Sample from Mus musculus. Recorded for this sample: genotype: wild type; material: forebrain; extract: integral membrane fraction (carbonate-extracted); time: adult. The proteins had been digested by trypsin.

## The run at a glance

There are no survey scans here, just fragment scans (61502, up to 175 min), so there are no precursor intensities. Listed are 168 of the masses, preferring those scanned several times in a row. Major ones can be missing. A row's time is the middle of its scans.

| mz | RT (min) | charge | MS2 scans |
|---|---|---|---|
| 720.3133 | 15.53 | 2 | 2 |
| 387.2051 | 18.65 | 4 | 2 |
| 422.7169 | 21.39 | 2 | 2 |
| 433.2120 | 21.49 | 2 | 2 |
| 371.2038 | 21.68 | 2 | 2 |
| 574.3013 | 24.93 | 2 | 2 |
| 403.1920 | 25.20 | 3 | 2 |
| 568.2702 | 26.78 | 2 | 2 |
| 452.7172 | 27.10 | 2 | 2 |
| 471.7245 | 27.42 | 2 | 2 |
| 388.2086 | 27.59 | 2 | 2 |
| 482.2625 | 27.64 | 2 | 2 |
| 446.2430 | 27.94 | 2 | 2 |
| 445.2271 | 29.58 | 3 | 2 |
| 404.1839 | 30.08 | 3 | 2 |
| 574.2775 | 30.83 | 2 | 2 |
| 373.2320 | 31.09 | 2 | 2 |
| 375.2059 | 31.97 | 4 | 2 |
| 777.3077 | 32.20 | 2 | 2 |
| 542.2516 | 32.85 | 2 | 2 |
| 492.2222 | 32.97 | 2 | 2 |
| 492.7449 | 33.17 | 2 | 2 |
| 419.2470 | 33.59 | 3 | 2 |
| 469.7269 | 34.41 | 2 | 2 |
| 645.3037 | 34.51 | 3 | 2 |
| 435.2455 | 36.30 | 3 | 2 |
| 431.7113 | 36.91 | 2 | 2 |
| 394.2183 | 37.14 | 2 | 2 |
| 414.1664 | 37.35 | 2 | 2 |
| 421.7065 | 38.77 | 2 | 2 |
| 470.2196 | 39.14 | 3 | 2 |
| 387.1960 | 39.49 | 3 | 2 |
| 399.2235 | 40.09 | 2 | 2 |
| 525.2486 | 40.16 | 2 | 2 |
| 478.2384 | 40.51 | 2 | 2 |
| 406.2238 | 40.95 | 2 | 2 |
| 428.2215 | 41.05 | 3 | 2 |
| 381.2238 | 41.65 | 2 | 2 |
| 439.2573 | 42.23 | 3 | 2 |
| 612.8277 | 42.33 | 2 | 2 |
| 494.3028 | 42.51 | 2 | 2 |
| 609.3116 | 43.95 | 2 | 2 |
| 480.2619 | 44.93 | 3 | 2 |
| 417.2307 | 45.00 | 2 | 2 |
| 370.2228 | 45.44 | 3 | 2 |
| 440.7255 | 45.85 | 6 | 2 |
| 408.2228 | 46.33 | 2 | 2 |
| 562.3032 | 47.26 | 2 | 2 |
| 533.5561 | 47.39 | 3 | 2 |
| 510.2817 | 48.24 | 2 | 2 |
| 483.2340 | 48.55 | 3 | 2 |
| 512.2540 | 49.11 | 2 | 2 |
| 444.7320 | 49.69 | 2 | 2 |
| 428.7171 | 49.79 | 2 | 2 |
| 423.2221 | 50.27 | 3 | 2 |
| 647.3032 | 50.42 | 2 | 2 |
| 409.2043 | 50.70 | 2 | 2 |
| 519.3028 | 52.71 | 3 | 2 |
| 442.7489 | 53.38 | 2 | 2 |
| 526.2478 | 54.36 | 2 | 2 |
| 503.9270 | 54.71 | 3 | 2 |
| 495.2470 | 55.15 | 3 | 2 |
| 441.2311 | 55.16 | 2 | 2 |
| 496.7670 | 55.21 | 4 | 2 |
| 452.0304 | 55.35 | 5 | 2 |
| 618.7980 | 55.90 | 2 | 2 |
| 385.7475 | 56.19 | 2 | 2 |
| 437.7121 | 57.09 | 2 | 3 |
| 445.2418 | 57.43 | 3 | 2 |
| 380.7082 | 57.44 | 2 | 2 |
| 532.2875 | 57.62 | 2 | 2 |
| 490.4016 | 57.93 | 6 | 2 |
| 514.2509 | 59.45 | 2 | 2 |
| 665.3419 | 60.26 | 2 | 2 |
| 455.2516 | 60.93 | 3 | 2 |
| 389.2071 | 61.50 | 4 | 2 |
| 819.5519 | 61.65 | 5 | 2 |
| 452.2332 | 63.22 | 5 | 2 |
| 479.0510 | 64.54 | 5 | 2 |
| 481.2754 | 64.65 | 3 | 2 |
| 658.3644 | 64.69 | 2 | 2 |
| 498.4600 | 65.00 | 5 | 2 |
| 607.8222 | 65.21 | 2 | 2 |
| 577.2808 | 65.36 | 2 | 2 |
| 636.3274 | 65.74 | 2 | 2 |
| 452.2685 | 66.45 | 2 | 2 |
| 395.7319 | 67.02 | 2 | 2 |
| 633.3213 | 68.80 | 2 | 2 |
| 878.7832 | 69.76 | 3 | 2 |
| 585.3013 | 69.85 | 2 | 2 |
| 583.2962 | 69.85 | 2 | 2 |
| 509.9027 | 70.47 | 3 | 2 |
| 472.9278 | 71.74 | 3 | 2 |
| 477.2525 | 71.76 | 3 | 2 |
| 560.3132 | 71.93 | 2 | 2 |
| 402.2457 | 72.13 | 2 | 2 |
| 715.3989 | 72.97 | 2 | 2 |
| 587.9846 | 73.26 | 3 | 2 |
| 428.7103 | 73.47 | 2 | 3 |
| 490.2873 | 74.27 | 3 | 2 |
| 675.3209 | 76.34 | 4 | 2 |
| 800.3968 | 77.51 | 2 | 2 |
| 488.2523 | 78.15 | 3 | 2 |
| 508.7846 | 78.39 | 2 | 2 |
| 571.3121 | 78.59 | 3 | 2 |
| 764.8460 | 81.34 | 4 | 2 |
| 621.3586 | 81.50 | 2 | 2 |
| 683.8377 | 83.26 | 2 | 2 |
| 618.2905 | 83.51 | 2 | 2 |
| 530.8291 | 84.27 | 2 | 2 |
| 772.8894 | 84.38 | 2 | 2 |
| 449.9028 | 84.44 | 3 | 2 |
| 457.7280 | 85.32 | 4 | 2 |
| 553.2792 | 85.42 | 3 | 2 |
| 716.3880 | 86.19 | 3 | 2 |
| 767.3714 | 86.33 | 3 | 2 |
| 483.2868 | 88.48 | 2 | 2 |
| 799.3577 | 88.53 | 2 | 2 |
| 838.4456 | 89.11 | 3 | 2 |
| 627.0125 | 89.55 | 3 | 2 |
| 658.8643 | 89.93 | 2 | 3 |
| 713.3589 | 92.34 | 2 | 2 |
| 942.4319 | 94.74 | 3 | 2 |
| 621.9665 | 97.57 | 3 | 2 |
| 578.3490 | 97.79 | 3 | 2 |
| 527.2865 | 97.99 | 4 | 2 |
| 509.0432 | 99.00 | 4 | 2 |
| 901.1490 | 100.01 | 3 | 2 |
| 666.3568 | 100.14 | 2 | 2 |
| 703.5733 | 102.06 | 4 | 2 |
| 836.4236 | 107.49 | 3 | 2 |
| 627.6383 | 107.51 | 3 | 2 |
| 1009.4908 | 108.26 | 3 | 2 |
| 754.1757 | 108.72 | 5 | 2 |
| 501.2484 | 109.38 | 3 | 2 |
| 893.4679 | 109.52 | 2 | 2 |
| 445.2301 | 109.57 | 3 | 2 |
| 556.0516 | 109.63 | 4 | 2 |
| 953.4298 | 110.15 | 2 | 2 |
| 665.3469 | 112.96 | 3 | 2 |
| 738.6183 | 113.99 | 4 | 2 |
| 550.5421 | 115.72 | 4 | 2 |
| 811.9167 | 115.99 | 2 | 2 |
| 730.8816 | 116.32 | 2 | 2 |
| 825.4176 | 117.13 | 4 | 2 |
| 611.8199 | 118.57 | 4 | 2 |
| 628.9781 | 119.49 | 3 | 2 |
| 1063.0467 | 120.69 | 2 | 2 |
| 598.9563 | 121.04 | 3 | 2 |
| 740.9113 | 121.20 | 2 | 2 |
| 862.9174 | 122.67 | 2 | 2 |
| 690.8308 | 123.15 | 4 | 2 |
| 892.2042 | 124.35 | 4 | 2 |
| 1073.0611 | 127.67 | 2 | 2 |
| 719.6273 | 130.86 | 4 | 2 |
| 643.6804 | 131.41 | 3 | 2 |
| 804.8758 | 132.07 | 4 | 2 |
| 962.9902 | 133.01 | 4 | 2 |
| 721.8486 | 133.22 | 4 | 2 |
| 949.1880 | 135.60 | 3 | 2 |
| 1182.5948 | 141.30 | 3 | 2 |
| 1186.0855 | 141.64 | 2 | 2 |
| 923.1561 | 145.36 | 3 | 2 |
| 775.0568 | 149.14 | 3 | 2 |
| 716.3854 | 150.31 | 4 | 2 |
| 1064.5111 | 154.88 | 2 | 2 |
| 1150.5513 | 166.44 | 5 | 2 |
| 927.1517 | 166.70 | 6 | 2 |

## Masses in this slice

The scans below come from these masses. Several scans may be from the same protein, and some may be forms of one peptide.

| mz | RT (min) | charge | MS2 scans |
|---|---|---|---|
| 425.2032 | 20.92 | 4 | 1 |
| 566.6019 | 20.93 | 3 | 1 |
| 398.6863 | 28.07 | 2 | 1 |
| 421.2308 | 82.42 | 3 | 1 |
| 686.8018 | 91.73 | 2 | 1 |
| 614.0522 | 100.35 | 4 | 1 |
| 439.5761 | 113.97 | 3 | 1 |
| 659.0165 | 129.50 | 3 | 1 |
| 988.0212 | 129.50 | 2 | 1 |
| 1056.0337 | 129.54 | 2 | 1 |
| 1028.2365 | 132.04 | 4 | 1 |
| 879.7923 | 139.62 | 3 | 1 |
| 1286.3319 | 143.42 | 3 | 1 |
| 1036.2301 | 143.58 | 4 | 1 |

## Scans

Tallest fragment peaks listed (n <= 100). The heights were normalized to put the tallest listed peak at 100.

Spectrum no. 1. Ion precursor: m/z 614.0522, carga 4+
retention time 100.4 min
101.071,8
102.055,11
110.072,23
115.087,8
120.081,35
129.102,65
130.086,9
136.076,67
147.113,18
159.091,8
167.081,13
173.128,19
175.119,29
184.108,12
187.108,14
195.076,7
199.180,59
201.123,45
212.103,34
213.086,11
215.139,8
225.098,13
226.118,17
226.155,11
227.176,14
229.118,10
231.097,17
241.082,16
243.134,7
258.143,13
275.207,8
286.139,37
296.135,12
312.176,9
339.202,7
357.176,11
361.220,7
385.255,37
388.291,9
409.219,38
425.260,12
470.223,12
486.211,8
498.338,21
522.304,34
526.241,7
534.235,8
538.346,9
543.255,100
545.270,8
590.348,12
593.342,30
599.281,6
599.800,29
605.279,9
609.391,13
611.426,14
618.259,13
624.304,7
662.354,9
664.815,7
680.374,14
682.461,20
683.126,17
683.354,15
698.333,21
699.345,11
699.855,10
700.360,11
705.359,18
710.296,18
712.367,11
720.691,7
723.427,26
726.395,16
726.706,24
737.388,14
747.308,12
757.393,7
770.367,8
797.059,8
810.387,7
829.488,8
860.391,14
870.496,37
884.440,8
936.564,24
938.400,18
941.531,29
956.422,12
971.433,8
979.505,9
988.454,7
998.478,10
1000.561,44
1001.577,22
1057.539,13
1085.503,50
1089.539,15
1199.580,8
Assignments:
mz,ion
101.071,Imm-Q
102.055,a1
110.072,Imm-H
129.102,y1-H2O
130.086,y1-NH3
147.113,y1
231.097,a2
241.082,b2-H2O
339.202,internal LPQ
470.223,internal PKED
486.211,y8-NH3^2+
543.255,y9^2+
599.800,y10^2+
618.259,y5
698.333,internal PKEDID
699.855,y12^2+
700.360,y12^2+ iso1
710.296,b6-H2O
747.308,y6
860.391,y7
938.400,b8-H2O
956.422,b8
971.433,y8-NH3
988.454,y8
1085.503,y9
1089.539,y19-NH3^2+
Top candidate: EEPKEDIDVSILPQLEHC(cam)SSK - 90%
Probable second peptide in the scan: LIGNM(ox)ALLPLR [z=2] - y1 175.119, b2 227.176, y3 385.255, y4 498.338, y5 611.426, y6 682.461, y9 1000.561

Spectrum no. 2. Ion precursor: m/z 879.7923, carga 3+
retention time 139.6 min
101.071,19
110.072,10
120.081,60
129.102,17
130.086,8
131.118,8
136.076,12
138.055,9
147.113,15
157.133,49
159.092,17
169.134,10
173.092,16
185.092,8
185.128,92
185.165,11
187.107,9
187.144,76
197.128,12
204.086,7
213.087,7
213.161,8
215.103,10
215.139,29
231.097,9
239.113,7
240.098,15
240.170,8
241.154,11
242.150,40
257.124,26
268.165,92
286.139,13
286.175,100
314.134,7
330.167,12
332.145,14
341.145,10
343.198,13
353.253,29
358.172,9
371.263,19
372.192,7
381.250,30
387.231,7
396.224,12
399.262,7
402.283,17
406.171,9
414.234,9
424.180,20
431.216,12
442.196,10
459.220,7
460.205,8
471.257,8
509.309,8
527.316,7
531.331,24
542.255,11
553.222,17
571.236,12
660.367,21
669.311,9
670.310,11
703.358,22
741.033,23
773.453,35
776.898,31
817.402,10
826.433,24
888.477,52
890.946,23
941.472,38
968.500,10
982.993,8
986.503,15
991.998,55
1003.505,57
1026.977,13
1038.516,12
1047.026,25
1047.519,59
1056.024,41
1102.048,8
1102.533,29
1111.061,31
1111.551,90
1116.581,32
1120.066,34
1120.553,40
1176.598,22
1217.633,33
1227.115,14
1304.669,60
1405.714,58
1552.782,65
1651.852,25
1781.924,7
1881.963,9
Assignments:
mz,ion
101.071,Imm-Q
120.081,Imm-F
129.102,y1-H2O
130.086,y1-NH3
147.113,y1
157.133,a2
173.092,internal AT
185.128,b2
187.144,internal TI-CO
197.128,internal TI-H2O
213.087,internal TE-H2O
215.139,internal TI
231.097,internal TE
242.150,internal IQ
257.124,internal QQ
268.165,b3-H2O
286.175,b3
314.134,internal TTE-H2O
330.167,internal TEV
332.145,internal TTE
343.198,internal TIQ
358.172,internal QQT
371.263,a4
381.250,b4-H2O
387.231,y6^2+
399.262,b4
402.283,y3
414.234,internal ATIQ
431.216,internal TTEV
459.220,internal QQTT
460.205,internal QTTE
471.257,internal TIQQ
509.309,b5-H2O
527.316,b5
531.331,y4
660.367,y5
703.358,y12^2+
773.453,y6
776.898,y13^2+
826.433,y14^2+
888.477,y7
890.946,y15^2+
941.472,y16^2+
968.500,b9-H2O
982.993,y17-H2O^2+
986.503,b9
991.998,y17^2+
1003.505,y8
1047.026,y18-H2O^2+
1047.519,y18-NH3^2+
1056.024,y18^2+
1111.061,y19-H2O^2+
1111.551,y19-NH3^2+
1116.581,y9
1120.066,y19^2+
1176.598,y20^2+
1217.633,y10
1227.115,y21^2+
1304.669,y11
1405.714,y12
1552.782,y13
1651.852,y14
1881.963,y16
Top candidate: IATIQQTTEVFTSTLDDLEERVK - 99%

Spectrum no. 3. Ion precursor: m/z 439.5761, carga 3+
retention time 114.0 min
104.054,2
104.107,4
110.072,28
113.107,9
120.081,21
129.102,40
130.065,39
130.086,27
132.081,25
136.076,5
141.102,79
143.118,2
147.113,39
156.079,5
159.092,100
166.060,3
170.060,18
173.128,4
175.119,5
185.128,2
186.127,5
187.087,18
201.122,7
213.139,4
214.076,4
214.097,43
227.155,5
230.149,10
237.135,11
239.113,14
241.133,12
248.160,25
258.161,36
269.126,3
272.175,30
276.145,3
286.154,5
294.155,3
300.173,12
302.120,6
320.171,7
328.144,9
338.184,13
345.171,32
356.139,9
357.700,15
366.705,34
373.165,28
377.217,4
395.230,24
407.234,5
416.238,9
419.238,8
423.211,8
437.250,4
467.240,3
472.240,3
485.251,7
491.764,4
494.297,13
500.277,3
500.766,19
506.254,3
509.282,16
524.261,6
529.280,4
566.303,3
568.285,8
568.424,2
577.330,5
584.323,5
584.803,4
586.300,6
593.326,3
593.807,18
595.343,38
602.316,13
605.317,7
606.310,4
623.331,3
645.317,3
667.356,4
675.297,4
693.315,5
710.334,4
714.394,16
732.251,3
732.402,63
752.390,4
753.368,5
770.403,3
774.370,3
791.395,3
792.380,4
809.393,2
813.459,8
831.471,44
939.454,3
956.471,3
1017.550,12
Assignments:
mz,ion
110.072,Imm-H
120.081,Imm-F
129.102,y1-H2O
130.086,y1-NH3
147.113,y1
159.092,Imm-W
173.128,internal TV-CO
201.122,internal TV
230.149,y2-H2O
237.135,internal VH
239.113,internal HT
248.160,y2
258.161,internal WV-CO
272.175,a2
286.154,internal WV
300.173,b2
320.171,internal VHT-H2O
338.184,internal VHT
345.171,internal WW-CO
357.700,y6-H2O^2+
366.705,y6^2+
373.165,internal WW
377.217,y3-H2O
395.230,y3
407.234,y7-H2O^2+
416.238,y7^2+
423.211,internal WVH
437.250,internal VHTV
485.251,internal HTVF
494.297,y4
500.277,y8-H2O^2+
500.766,y8-NH3^2+
509.282,y8^2+
524.261,internal WVHT
577.330,y5-H2O
593.807,y9-NH3^2+
595.343,y5
602.316,y9^2+
714.394,y6-H2O
732.402,y6
813.459,y7-H2O
831.471,y7
1017.550,y8
Top candidate: IWWVHTVFTK - 99%

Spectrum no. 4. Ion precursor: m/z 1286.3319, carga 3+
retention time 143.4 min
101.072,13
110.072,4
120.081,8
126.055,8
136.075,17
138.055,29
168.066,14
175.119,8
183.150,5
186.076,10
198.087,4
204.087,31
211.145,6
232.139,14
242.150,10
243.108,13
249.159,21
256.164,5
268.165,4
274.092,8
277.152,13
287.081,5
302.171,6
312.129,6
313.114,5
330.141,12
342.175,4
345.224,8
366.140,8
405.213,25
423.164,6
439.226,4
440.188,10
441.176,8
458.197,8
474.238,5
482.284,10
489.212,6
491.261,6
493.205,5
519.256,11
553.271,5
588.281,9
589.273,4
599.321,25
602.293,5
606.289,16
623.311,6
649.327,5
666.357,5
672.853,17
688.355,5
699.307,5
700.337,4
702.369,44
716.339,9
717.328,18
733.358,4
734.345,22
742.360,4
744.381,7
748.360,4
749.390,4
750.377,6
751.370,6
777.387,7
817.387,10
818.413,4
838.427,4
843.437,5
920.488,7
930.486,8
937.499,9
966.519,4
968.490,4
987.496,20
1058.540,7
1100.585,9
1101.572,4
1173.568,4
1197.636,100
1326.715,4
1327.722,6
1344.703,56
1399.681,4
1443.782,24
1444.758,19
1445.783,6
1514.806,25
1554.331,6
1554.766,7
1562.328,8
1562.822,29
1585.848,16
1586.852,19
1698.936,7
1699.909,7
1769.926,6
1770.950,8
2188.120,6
Assignments:
mz,ion
101.072,Imm-Q
110.072,Imm-H
120.081,Imm-F
136.075,Imm-Y
175.119,y1
183.150,internal PL-CO
211.145,internal PL
232.139,y2
242.150,internal IQ
243.108,internal QN
249.159,a2
256.164,internal ALA
268.165,internal PLG
277.152,b2
312.129,internal QNS-H2O
330.141,internal QNS
342.175,internal NLN
345.224,y3
405.213,b3
458.197,internal QNSQ
482.284,y4
491.261,a4
519.256,b4
553.271,internal PNLNN
588.281,b5-H2O
599.321,y11^2+
606.289,b5
666.357,internal PNLNNL
672.853,y12^2+
702.369,y6
716.339,b6-H2O
717.328,b6-NH3
734.345,b6
749.390,y14-NH3^2+
817.387,y7
930.486,y8
987.496,y9
1058.540,b9
1100.585,y10
1197.636,y11
1326.715,y12-H2O
1327.722,y12-H2O iso1
1344.703,y12
1399.681,b12
1443.782,y13
1514.806,y14
1554.766,b14-NH3
1562.328,y30^2+
1585.848,y15
1586.852,y15 iso1
1698.936,y16
Top candidate: YIQNSQPNLNNLTAVGC(cam)SLALAAVFPLGLDGYHIGR - 99%

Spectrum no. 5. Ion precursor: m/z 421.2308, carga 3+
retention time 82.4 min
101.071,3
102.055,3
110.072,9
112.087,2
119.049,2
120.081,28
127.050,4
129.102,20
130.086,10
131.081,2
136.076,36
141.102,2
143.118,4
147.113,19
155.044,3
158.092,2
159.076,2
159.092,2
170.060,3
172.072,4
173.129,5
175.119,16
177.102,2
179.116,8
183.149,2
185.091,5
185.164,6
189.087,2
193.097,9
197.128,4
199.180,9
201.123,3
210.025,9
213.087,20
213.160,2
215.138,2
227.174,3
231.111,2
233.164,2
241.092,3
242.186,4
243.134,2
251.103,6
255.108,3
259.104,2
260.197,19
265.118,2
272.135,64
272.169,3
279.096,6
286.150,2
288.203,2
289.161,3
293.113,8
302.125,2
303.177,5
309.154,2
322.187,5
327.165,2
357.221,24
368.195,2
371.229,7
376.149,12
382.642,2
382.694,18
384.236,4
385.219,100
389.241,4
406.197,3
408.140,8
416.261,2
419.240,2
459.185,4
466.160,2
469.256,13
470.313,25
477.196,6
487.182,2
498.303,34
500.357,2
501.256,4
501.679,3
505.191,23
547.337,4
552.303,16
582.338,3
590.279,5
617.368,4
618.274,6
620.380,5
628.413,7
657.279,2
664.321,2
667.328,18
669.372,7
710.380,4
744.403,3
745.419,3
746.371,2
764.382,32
Assignments:
mz,ion
102.055,Imm-E
112.087,Imm-R-NH3
129.102,y1-H2O
130.086,y1-NH3
136.076,Imm-Y
147.113,y1
185.091,internal PD-CO
199.180,internal IL-CO
213.087,internal PD
215.138,internal EL-CO
227.174,internal IL
242.186,y2-H2O
243.134,internal EL
251.103,internal DY-CO
255.108,b2-NH3
260.197,y2
265.118,internal YE-CO
272.135,b2
279.096,internal DY
293.113,internal YE
357.221,a3
368.195,b3-NH3
371.229,y3-H2O
376.149,internal PDY
382.694,y6^2+
385.219,b3
389.241,y3
406.197,internal YEL
408.140,internal DYE
498.303,b4
505.191,internal PDYE
552.303,y4
618.274,internal PDYEL
667.328,y5
710.380,b6
746.371,y6-H2O
764.382,y6
Top candidate: RDILPDYELK - 99%

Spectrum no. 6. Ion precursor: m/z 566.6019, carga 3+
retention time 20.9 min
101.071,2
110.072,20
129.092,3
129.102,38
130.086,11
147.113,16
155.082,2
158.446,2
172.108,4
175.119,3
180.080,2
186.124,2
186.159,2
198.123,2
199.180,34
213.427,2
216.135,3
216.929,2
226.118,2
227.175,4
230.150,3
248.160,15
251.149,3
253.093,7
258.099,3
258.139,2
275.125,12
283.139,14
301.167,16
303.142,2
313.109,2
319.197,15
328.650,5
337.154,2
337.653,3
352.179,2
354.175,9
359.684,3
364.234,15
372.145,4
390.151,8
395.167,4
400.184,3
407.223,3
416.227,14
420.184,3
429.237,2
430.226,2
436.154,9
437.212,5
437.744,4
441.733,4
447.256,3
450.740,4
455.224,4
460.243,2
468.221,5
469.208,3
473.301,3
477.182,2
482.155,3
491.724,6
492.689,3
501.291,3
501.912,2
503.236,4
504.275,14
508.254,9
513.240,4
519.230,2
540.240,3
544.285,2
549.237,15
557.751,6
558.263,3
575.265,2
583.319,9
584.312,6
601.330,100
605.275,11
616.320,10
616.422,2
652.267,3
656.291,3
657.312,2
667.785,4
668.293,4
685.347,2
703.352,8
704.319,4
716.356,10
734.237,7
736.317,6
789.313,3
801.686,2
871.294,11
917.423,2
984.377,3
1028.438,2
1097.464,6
Assignments:
mz,ion
101.071,Imm-Q
110.072,Imm-H
129.102,y1-H2O
130.086,y1-NH3
147.113,y1
155.082,internal PG
198.123,internal SK-H2O
199.180,a2
216.135,internal SK
227.175,b2
230.150,y2-H2O
248.160,y2
251.149,b4^2+
253.093,internal HD
275.125,internal HH
283.139,internal PGQ
301.167,y6^2+
319.197,y3
352.179,b6^2+
354.175,internal PGQA
364.234,b3
390.151,internal HHD
407.223,b7-H2O^2+
416.227,b7^2+
430.226,y4-NH3
447.256,y4
455.224,internal PGQAT
468.221,internal HDSK
473.301,a4
477.182,internal HHDS
482.155,internal DSKC(triox)
491.724,b8^2+
501.291,b4
503.236,internal IHHD
504.275,y5
549.237,b9^2+
583.319,y6-H2O
601.330,y6
616.320,b5
667.785,y12^2+
668.293,y12^2+ iso1
685.347,b6-H2O
703.352,b6
716.356,y7
736.317,y13^2+
1097.464,b9
Top candidate: LIHHDSKC(triox)DPGQATK - 85%

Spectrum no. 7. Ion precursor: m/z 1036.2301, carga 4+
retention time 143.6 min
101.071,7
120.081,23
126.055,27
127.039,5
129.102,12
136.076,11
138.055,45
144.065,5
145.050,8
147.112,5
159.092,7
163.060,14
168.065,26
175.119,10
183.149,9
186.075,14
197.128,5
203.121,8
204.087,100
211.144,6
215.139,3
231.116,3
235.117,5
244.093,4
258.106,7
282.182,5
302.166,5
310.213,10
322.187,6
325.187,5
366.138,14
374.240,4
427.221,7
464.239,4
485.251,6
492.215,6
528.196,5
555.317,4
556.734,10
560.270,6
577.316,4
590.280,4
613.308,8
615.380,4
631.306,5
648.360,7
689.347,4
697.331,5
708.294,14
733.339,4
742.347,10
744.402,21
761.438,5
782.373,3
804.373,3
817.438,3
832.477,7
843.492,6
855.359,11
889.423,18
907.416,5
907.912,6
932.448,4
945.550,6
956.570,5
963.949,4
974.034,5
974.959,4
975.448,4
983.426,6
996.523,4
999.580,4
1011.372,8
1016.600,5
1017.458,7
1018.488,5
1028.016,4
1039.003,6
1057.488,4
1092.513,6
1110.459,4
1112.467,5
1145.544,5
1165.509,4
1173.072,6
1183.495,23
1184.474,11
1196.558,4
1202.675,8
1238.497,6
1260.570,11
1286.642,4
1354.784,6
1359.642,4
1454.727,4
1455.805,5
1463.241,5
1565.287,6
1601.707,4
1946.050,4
Assignments: none made
Top candidate: unknown

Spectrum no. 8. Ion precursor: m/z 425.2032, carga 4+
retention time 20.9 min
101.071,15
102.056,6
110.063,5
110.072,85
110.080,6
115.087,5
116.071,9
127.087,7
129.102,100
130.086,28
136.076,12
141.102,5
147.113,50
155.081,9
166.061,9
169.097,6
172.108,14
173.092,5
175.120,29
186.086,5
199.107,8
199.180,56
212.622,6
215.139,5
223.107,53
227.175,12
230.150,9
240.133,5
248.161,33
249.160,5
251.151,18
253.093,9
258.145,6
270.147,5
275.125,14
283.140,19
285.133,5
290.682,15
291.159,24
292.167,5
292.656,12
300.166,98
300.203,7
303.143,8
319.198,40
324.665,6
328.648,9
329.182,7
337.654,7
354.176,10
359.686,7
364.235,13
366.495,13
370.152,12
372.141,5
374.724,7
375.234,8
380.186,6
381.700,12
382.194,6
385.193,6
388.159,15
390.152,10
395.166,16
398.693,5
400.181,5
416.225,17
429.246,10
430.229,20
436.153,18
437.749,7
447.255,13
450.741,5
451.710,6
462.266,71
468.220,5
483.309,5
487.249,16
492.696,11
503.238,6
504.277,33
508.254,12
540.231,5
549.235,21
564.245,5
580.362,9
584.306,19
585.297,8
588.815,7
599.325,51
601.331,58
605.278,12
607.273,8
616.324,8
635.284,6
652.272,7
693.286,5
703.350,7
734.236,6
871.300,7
Same neutral mass as scan 6, at another charge and at about the same time. Shared peaks include that scan's b7^2+, b9^2+, y1, y2, y3, y4, y5 and y6.
Assignments:
mz,ion
101.071,Imm-Q
110.072,Imm-H
116.071,y2-NH3^2+
129.102,y1-H2O
130.086,y1-NH3
147.113,y1
199.180,a2
227.175,b2
230.150,y2-H2O
248.161,y2
251.151,b4^2+
283.140,internal PGQ
292.167,y6-H2O^2+
292.656,y6-NH3^2+
319.198,y3
354.176,internal PGQA
364.235,b3
366.495,b9^3+
390.152,internal HHD
416.225,b7^2+
429.246,y4-H2O
430.229,y4-NH3
447.255,y4
468.220,internal HDSK
487.249,y5-NH3
503.238,internal IHHD
504.277,y5
540.231,b9-H2O^2+
549.235,b9^2+
584.306,y6-NH3
601.331,y6
616.324,b5
703.350,b6
Top candidate: LIHHDSKC(triox)DPGQATK - 85%

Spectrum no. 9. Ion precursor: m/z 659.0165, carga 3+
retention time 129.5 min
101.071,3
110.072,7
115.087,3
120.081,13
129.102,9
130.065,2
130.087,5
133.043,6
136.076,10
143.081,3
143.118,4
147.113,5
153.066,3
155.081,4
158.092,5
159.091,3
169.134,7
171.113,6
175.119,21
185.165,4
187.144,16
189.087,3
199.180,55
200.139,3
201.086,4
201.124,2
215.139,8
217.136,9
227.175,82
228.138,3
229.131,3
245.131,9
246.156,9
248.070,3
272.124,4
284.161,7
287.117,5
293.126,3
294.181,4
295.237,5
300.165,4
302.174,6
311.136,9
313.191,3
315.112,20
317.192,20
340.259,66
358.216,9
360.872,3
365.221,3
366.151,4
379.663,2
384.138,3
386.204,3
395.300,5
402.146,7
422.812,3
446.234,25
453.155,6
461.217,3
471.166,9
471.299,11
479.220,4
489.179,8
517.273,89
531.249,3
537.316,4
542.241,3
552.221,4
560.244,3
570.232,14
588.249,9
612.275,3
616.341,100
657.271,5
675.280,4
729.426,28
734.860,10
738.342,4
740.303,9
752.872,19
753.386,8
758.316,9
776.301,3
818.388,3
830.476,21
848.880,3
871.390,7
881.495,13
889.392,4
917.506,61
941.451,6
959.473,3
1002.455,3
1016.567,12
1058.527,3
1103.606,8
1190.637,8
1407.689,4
Assignments:
mz,ion
115.087,internal AA-CO
133.043,Imm-C(cam)
143.081,internal AA
143.118,internal VA-CO
155.081,internal PG
158.092,y1-NH3
171.113,internal VA
175.119,y1
187.144,internal TL-CO
189.087,internal ST
199.180,a2
201.086,internal AE
215.139,internal TL
217.136,internal LM-CO
227.175,b2
229.131,y2-NH3
245.131,internal LM
246.156,y2
248.070,internal C(cam)S
272.124,internal AEA
300.165,y3-NH3
315.112,internal PGC(cam)
317.192,y3
340.259,b3
358.216,internal ILM
402.146,internal PGC(cam)S
446.234,y4
471.299,b4
489.179,internal PGC(cam)SS
517.273,y5
588.249,internal PGC(cam)SSV
616.341,y6
729.426,y7
752.872,y15^2+
818.388,y16^2+
830.476,y8
917.506,y9
941.451,b9-H2O
959.473,b9
1016.567,y10
1058.527,b10
1103.606,y11
1190.637,y12
1407.689,y14
Top candidate: IILMPGC(cam)SSVSTLVAEAAR - 99%

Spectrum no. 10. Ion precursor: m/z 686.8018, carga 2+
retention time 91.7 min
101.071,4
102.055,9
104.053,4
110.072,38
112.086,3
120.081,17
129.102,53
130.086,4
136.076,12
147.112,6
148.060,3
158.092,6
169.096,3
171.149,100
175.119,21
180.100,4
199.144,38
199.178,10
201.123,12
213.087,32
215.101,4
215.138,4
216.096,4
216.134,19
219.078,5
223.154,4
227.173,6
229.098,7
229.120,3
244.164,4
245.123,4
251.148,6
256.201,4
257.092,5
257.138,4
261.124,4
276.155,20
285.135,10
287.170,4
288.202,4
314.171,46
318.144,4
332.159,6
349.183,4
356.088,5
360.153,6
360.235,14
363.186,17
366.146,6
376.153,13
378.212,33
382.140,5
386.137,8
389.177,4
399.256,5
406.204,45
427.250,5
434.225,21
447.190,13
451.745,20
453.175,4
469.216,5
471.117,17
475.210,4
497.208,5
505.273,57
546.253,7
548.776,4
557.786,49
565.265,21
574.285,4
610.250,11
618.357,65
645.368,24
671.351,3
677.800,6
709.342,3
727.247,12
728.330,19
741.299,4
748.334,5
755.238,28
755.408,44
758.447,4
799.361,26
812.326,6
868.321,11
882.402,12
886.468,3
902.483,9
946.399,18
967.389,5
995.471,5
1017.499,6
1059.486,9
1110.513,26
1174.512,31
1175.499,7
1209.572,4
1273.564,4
Assignments:
mz,ion
110.072,Imm-H
112.086,Imm-R-NH3
120.081,Imm-F
158.092,y1-NH3
175.119,y1
245.123,y2-NH3
332.159,y3-NH3
349.183,y3
356.088,b3
360.153,internal PDF
378.212,y7^2+
389.177,y4-NH3
406.204,y4
451.745,y8^2+
471.117,b4
505.273,y5
548.776,y10-H2O^2+
557.786,y10^2+
618.357,y6
677.800,parent-H2O^2+
727.247,a6
755.238,b6
755.408,y7
868.321,b7
902.483,y8
967.389,b8
1017.499,y9
Top candidate: C(pyrocam)DPDFHLVGSSR - 75%

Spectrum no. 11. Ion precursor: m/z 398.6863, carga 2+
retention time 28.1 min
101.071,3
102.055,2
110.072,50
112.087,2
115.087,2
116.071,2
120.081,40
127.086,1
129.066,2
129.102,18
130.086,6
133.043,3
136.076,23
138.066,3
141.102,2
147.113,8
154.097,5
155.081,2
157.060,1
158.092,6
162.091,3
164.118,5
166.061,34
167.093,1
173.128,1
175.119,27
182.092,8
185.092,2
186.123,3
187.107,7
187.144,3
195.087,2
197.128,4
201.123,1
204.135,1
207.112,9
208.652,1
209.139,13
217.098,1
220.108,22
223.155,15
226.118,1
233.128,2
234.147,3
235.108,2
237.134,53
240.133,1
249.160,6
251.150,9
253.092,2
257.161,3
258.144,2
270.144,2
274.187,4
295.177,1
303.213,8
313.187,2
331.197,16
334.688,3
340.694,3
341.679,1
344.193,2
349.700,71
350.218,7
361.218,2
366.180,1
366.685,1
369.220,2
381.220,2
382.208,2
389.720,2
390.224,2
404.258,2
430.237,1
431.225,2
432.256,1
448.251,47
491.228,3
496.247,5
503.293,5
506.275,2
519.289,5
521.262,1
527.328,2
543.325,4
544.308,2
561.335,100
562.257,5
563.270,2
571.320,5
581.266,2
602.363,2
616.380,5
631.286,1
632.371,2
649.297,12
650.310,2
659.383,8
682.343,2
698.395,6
Assignments:
mz,ion
120.081,Imm-F
129.102,y1-H2O
130.086,y1-NH3
133.043,Imm-C(cam)
147.113,y1
207.112,a2
217.098,b2-H2O
234.147,y2
235.108,b2
313.187,y3-H2O
331.197,y3
491.228,y4
631.286,y6-H2O
649.297,y6
Top candidate: FSAC(cam)PSK - 90%

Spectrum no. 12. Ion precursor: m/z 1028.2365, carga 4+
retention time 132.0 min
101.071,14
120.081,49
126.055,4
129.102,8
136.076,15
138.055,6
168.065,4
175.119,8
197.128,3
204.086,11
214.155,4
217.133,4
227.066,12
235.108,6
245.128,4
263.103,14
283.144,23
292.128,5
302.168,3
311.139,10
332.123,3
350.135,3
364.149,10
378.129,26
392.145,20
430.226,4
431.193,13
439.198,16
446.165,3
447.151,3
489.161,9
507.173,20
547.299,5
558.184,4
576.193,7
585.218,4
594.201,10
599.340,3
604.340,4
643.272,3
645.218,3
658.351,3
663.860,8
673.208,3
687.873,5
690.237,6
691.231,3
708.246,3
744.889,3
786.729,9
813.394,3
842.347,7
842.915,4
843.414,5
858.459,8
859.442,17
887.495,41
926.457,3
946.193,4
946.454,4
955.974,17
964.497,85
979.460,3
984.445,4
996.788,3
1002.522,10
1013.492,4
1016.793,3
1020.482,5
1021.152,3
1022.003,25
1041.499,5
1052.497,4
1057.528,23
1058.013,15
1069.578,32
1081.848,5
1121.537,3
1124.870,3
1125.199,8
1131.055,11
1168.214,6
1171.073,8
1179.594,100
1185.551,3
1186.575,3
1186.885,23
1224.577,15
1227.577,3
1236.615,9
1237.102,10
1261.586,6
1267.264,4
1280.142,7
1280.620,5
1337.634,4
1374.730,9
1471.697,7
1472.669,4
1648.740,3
Assignments:
mz,ion
101.071,Imm-Q
120.081,Imm-F
136.076,Imm-Y
175.119,y1
283.144,a2
311.139,b2
430.226,y7^2+
439.198,b3
547.299,y4
585.218,internal PEGGED
599.340,y10^2+
663.860,y11^2+
813.394,b14^2+
842.915,y15^2+
843.414,y15^2+ iso1
859.442,y7
955.974,y17^2+
996.788,y26^3+
1020.482,y27^3+
1069.578,y9
1081.848,y29^3+
1124.870,y30^3+
1125.199,y30^3+ iso1
1185.551,y21^2+
1186.885,y32^3+
1224.577,y33^3+
1267.264,y34^3+
Top candidate: FYQLGEEALAAFREDEGC(cam)LPEGGEDEKPLPSQPFQR - 90%

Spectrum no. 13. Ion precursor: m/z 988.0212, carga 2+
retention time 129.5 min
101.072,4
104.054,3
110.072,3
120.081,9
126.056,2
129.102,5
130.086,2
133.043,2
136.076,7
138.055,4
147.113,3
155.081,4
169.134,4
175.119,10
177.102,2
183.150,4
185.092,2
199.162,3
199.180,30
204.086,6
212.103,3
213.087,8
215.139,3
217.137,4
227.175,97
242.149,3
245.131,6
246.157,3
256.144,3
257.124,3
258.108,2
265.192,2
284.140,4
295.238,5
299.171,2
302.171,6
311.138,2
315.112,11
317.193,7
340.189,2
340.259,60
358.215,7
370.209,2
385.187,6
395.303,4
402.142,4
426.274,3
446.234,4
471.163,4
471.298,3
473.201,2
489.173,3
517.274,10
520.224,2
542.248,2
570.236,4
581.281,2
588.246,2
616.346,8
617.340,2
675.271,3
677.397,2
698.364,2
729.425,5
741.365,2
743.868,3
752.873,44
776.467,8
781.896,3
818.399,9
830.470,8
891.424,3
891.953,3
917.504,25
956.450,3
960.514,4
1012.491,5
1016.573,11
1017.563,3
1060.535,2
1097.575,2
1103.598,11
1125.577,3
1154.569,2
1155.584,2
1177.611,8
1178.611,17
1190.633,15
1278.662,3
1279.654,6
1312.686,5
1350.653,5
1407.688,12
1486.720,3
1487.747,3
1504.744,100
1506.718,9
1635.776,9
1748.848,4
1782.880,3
The same neutral mass as scan 9, at another charge and at about the same time. Recurring here: scan 9's y8, y9, y10, y11, y12, y14, y15^2+ and y16^2+.
Assignments:
mz,ion
104.054,Imm-M
133.043,Imm-C(cam)
155.081,internal PG
175.119,y1
199.180,a2
215.139,internal TL
217.137,internal LM-CO
227.175,b2
245.131,internal LM
246.157,y2
302.171,internal STL
315.112,internal PGC(cam)
317.193,y3
340.259,b3
358.215,internal ILM
402.142,internal PGC(cam)S
446.234,y4
471.298,b4
489.173,internal PGC(cam)SS
517.274,y5
588.246,internal PGC(cam)SSV
616.346,y6
729.425,y7
743.868,y15-H2O^2+
752.873,y15^2+
818.399,y16^2+
830.470,y8
917.504,y9
1016.573,y10
1103.598,y11
1190.633,y12
1350.653,y13
1407.688,y14
1486.720,y15-H2O
1504.744,y15
1635.776,y16
1748.848,y17
1782.880,b18-H2O
Top candidate: IILMPGC(cam)SSVSTLVAEAAR - 99%

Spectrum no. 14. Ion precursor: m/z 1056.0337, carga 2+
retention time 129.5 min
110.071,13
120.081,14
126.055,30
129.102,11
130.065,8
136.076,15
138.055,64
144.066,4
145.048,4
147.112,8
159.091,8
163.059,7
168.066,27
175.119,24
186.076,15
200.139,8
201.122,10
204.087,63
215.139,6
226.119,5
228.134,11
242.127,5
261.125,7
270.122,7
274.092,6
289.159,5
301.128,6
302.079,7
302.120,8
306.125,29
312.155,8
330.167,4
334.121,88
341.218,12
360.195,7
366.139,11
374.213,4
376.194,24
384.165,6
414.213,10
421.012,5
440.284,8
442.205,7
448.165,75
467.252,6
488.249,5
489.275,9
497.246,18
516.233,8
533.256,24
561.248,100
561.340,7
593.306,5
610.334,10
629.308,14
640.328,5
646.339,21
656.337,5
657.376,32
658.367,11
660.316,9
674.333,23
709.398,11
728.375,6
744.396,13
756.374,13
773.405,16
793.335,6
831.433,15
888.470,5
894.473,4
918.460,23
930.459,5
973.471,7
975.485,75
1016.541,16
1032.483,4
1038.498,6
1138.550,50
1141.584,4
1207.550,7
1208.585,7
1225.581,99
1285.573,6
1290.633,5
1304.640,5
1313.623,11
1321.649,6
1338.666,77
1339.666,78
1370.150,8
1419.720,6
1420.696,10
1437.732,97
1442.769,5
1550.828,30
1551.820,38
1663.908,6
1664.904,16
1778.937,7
Assignments:
mz,ion
136.076,Imm-Y
159.091,Imm-W
175.119,y1
200.139,internal NL-CO
201.122,internal LS
228.134,internal NL
270.122,b2-CH4SO
289.159,y2
301.128,internal WN
306.125,a2
334.121,b2
341.218,internal NLI
376.194,y3
384.165,b3-CH4SO
414.213,internal WNL
440.284,internal NLIV
448.165,b3
488.249,y10^2+
489.275,y4
533.256,a4
561.248,b4
610.334,b5-CH4SO
646.339,a5
657.376,y6
674.333,b5
744.396,y7
756.374,b6-NH3
773.405,b6
831.433,y8
918.460,y9
975.485,y10
1138.550,y11
1225.581,y12
1321.649,y13-NH3
1338.666,y13
1339.666,y13 iso1
1419.720,y14-H2O
1420.696,y14-NH3
1437.732,y14
1550.828,y15
1551.820,y15 iso1
1663.908,y16
Top candidate: M(ox)WNLIVLSYGSSSPALSNR - 99%

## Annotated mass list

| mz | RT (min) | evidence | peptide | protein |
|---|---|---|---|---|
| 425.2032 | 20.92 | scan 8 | LIHHDSKC(triox)DPGQATK | Gabbr1 |
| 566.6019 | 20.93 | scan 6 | LIHHDSKC(triox)DPGQATK | Gabbr1 |
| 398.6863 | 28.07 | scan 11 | FSAC(cam)PSK | Kcna6 |
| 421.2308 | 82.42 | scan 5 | RDILPDYELK | Gabbr1 |
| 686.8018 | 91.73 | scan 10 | C(pyrocam)DPDFHLVGSSR (uncertain) | Gabbr1, if the peptide is right |
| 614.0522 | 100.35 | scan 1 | EEPKEDIDVSILPQLEHC(cam)SSK | Gabbr1 |
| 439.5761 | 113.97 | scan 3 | IWWVHTVFTK | Gabbr1 |
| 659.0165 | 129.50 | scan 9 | IILMPGC(cam)SSVSTLVAEAAR | Gabbr1 |
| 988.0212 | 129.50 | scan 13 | IILMPGC(cam)SSVSTLVAEAAR | Gabbr1 |
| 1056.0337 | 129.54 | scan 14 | M(ox)WNLIVLSYGSSSPALSNR | Gabbr1 |
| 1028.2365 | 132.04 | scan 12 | FYQLGEEALAAFREDEGC(cam)LPEGGEDEKPLPSQPFQR | Kcna6 |
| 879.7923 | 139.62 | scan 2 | IATIQQTTEVFTSTLDDLEERVK | Gabbr1 |
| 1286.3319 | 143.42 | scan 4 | YIQNSQPNLNNLTAVGC(cam)SLALAAVFPLGLDGYHIGR | Gabbr1 |
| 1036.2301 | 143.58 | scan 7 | unknown | - |

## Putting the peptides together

- Scans 1, 2, 3, 4, 5, 6, 8, 9, 13 and 14: 8 peptides of Gamma-aminobutyric acid type B receptor subunit 1 (Gabbr1, Q9WV18). These scans cover residues 202-226, 239-276, 308-330, 620-655, 684-693 and 743-763 of its 960 residues. Scan 10 may belong here too.
- Scans 11 and 12: 2 peptides of Potassium voltage-gated channel subfamily A member 6 (Kcna6, Q61923). These scans cover residues 123-158 and 282-288 of its 529 residues.